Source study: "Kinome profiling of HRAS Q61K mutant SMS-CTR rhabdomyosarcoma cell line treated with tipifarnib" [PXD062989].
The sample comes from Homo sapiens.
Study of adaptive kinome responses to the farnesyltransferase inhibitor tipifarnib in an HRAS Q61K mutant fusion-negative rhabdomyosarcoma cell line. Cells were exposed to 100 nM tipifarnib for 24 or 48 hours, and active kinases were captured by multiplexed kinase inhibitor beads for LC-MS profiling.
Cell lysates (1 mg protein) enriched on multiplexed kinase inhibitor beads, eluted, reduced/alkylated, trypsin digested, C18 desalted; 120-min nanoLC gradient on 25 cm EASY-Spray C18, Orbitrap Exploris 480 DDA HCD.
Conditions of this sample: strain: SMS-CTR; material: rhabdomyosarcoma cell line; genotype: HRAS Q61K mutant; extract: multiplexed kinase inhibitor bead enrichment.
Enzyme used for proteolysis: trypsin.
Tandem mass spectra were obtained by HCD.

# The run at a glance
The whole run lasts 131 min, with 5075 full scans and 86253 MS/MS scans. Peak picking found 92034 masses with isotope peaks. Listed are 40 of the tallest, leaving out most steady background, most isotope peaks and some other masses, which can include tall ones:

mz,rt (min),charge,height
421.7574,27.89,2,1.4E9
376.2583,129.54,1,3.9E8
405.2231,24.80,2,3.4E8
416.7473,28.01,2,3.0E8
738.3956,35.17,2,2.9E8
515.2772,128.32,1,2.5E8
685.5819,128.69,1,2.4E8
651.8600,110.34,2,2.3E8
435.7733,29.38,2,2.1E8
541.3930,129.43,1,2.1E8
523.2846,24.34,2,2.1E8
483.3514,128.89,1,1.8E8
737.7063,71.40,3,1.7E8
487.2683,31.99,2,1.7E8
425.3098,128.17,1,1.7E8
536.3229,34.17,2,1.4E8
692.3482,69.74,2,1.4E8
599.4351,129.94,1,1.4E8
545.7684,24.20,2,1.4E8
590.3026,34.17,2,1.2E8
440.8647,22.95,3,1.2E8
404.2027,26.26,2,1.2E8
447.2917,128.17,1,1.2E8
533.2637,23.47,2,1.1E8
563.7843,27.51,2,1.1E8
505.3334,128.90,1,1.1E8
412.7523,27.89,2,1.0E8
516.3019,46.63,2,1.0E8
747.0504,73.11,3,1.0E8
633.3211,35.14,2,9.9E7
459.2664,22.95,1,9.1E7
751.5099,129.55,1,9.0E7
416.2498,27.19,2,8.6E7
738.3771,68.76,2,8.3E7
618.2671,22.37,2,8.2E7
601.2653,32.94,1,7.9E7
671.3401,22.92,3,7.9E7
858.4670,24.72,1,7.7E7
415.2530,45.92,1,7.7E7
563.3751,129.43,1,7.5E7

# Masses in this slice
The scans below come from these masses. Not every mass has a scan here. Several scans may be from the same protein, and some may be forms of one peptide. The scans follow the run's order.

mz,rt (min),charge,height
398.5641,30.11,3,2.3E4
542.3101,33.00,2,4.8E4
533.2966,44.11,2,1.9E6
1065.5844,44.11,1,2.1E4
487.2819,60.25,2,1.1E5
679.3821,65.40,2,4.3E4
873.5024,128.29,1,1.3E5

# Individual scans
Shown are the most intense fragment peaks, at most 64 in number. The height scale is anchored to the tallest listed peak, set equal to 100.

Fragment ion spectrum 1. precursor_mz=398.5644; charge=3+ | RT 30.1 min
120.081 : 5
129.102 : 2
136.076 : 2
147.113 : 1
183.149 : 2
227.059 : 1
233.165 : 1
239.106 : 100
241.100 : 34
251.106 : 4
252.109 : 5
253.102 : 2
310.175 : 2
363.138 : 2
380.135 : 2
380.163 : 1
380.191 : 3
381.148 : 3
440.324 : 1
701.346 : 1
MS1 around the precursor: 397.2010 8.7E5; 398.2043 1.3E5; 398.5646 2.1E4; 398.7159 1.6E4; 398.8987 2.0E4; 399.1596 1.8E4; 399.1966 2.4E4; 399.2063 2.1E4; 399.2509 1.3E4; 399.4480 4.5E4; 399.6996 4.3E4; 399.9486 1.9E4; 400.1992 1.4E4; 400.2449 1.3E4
What each peak is:
147.113 → y1
310.175 → y2
440.324 → b4
129.102 → y1-H2O
136.076 → imm. Y
Peptide matches:
#1 KVLVLDTDYK	80%

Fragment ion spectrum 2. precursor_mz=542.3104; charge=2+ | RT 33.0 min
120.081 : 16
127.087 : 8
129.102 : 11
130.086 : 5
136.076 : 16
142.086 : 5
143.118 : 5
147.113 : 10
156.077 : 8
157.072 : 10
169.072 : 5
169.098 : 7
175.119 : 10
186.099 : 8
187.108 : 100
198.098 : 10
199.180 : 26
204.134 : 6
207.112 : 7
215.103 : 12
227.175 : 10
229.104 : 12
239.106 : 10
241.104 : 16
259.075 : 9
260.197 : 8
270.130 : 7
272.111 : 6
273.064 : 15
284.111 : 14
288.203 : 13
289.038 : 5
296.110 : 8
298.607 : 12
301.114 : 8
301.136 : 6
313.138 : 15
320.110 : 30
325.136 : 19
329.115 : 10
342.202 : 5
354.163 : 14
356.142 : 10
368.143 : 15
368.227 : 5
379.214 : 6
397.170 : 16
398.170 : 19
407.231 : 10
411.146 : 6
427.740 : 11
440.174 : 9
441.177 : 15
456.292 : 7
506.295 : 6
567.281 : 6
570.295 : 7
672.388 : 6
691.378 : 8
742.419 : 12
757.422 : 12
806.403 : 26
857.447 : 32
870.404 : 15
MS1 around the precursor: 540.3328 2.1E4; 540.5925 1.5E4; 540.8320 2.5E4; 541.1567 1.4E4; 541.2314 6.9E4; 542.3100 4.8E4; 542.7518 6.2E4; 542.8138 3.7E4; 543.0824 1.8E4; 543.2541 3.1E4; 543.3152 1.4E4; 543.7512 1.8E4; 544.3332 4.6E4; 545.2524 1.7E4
What each peak is:
175.119 → y1
288.203 → y2
456.292 → y4
742.419 → y7
857.447 → y8
227.175 → b2
342.202 → b3
368.227 → y3-NH3
199.180 → a2
Peptide matches:
#1 LLDAQSAPLR	65%

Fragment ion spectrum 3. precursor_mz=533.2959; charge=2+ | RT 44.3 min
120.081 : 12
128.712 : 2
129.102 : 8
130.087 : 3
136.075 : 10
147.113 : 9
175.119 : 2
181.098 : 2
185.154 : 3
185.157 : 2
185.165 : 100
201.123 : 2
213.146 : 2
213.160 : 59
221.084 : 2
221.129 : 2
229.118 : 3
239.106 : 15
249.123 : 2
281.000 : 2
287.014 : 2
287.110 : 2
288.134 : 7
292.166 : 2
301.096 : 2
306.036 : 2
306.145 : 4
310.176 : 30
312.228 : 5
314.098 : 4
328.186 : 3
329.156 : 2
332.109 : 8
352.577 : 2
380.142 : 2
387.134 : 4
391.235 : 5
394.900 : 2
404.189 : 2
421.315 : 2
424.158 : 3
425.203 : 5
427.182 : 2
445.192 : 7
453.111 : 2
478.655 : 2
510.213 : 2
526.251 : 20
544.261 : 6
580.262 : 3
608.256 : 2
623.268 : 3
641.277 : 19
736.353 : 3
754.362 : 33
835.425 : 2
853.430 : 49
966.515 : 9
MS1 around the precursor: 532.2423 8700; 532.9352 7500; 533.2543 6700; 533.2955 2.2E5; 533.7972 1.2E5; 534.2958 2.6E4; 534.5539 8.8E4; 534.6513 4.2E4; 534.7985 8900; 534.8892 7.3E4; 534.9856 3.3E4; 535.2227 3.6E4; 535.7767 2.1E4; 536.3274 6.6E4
What each peak is:
147.113 → y1
310.176 → y2
425.203 → y3
526.251 → y4
641.277 → y5
754.362 → y6
853.430 → y7
966.515 → y8
213.160 → b2
312.228 → b3
129.102 → y1-H2O
130.087 → y1-NH3
292.166 → y2-H2O
623.268 → y5-H2O
736.353 → y6-H2O
835.425 → y7-H2O
185.165 → a2
201.123 → int(LD-CO)
229.118 → int(LD)
314.098 → int(DTD-H2O)
328.186 → int(VLD)
332.109 → int(DTD)
380.142 → int(TDY)
445.192 → int(LDTD)
136.075 → imm. Y
Peptide matches:
#1 VLVLDTDYK	99%

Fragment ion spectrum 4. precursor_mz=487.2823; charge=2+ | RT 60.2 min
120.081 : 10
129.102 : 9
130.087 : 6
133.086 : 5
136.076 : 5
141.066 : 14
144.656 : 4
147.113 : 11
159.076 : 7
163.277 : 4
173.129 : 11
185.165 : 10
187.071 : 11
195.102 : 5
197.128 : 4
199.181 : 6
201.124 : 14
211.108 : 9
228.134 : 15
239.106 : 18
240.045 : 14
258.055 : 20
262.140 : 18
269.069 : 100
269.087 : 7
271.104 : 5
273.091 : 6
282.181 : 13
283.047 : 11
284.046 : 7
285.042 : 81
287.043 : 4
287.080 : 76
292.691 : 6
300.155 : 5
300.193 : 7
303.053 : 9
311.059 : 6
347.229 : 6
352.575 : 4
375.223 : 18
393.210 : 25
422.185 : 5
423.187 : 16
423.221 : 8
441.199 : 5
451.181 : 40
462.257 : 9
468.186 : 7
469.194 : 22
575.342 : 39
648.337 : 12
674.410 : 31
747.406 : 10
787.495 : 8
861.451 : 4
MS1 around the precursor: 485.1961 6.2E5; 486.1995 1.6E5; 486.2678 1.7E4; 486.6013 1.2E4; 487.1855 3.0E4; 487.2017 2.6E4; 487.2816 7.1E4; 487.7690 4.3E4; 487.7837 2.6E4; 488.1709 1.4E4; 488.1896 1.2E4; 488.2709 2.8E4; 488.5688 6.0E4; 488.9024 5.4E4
What each peak is:
147.113 → y1
262.140 → y2
375.223 → y3
575.342 → y5
674.410 → y6
787.495 → y7
187.071 → b2
300.155 → b3
129.102 → y1-H2O
130.087 → y1-NH3
159.076 → a2
Peptide matches:
#1 GELVTVLDK	99%

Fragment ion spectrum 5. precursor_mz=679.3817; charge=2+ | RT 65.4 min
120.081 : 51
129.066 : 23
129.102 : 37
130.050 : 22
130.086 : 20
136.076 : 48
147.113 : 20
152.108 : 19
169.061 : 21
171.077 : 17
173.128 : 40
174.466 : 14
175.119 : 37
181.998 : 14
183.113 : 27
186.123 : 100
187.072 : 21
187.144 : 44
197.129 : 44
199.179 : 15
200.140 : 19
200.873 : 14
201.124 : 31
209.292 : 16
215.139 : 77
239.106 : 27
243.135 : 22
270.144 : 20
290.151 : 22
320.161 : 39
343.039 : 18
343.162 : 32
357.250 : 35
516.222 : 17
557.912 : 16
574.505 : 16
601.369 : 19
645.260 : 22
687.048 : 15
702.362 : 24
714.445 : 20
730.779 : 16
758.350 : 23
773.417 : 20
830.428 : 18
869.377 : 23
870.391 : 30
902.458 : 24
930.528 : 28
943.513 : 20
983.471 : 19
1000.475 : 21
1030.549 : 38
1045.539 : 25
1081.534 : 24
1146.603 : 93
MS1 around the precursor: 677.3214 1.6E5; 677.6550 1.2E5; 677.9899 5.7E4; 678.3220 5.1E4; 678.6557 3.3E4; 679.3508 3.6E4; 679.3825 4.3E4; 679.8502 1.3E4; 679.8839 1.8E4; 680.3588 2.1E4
What each peak is:
147.113 → y1
357.250 → y3
702.362 → y6
830.428 → y7
943.513 → y8
1030.549 → y9
215.139 → b2
129.102 → y1-H2O
130.086 → y1-NH3
197.129 → b2-H2O
1081.534 → b10-NH3
187.144 → a2
Peptide matches:
#1 LTISLQEESPLK	99%

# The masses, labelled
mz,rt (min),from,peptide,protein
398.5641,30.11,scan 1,KVLVLDTDYK (uncertain),"LGB of Bos taurus, a contaminant, if the peptide is right"
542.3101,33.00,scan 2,LLDAQSAPLR (uncertain),"LGB of Bos taurus, a contaminant, if the peptide is right"
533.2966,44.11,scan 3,VLVLDTDYK,"LGB of Bos taurus, a contaminant"
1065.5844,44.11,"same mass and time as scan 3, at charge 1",VLVLDTDYK,"LGB of Bos taurus, a contaminant"
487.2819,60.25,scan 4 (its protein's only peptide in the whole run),GELVTVLDK,SLC27A6 (rests on one peptide)
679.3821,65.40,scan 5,LTISLQEESPLK,TRIM59 (or a close relative)
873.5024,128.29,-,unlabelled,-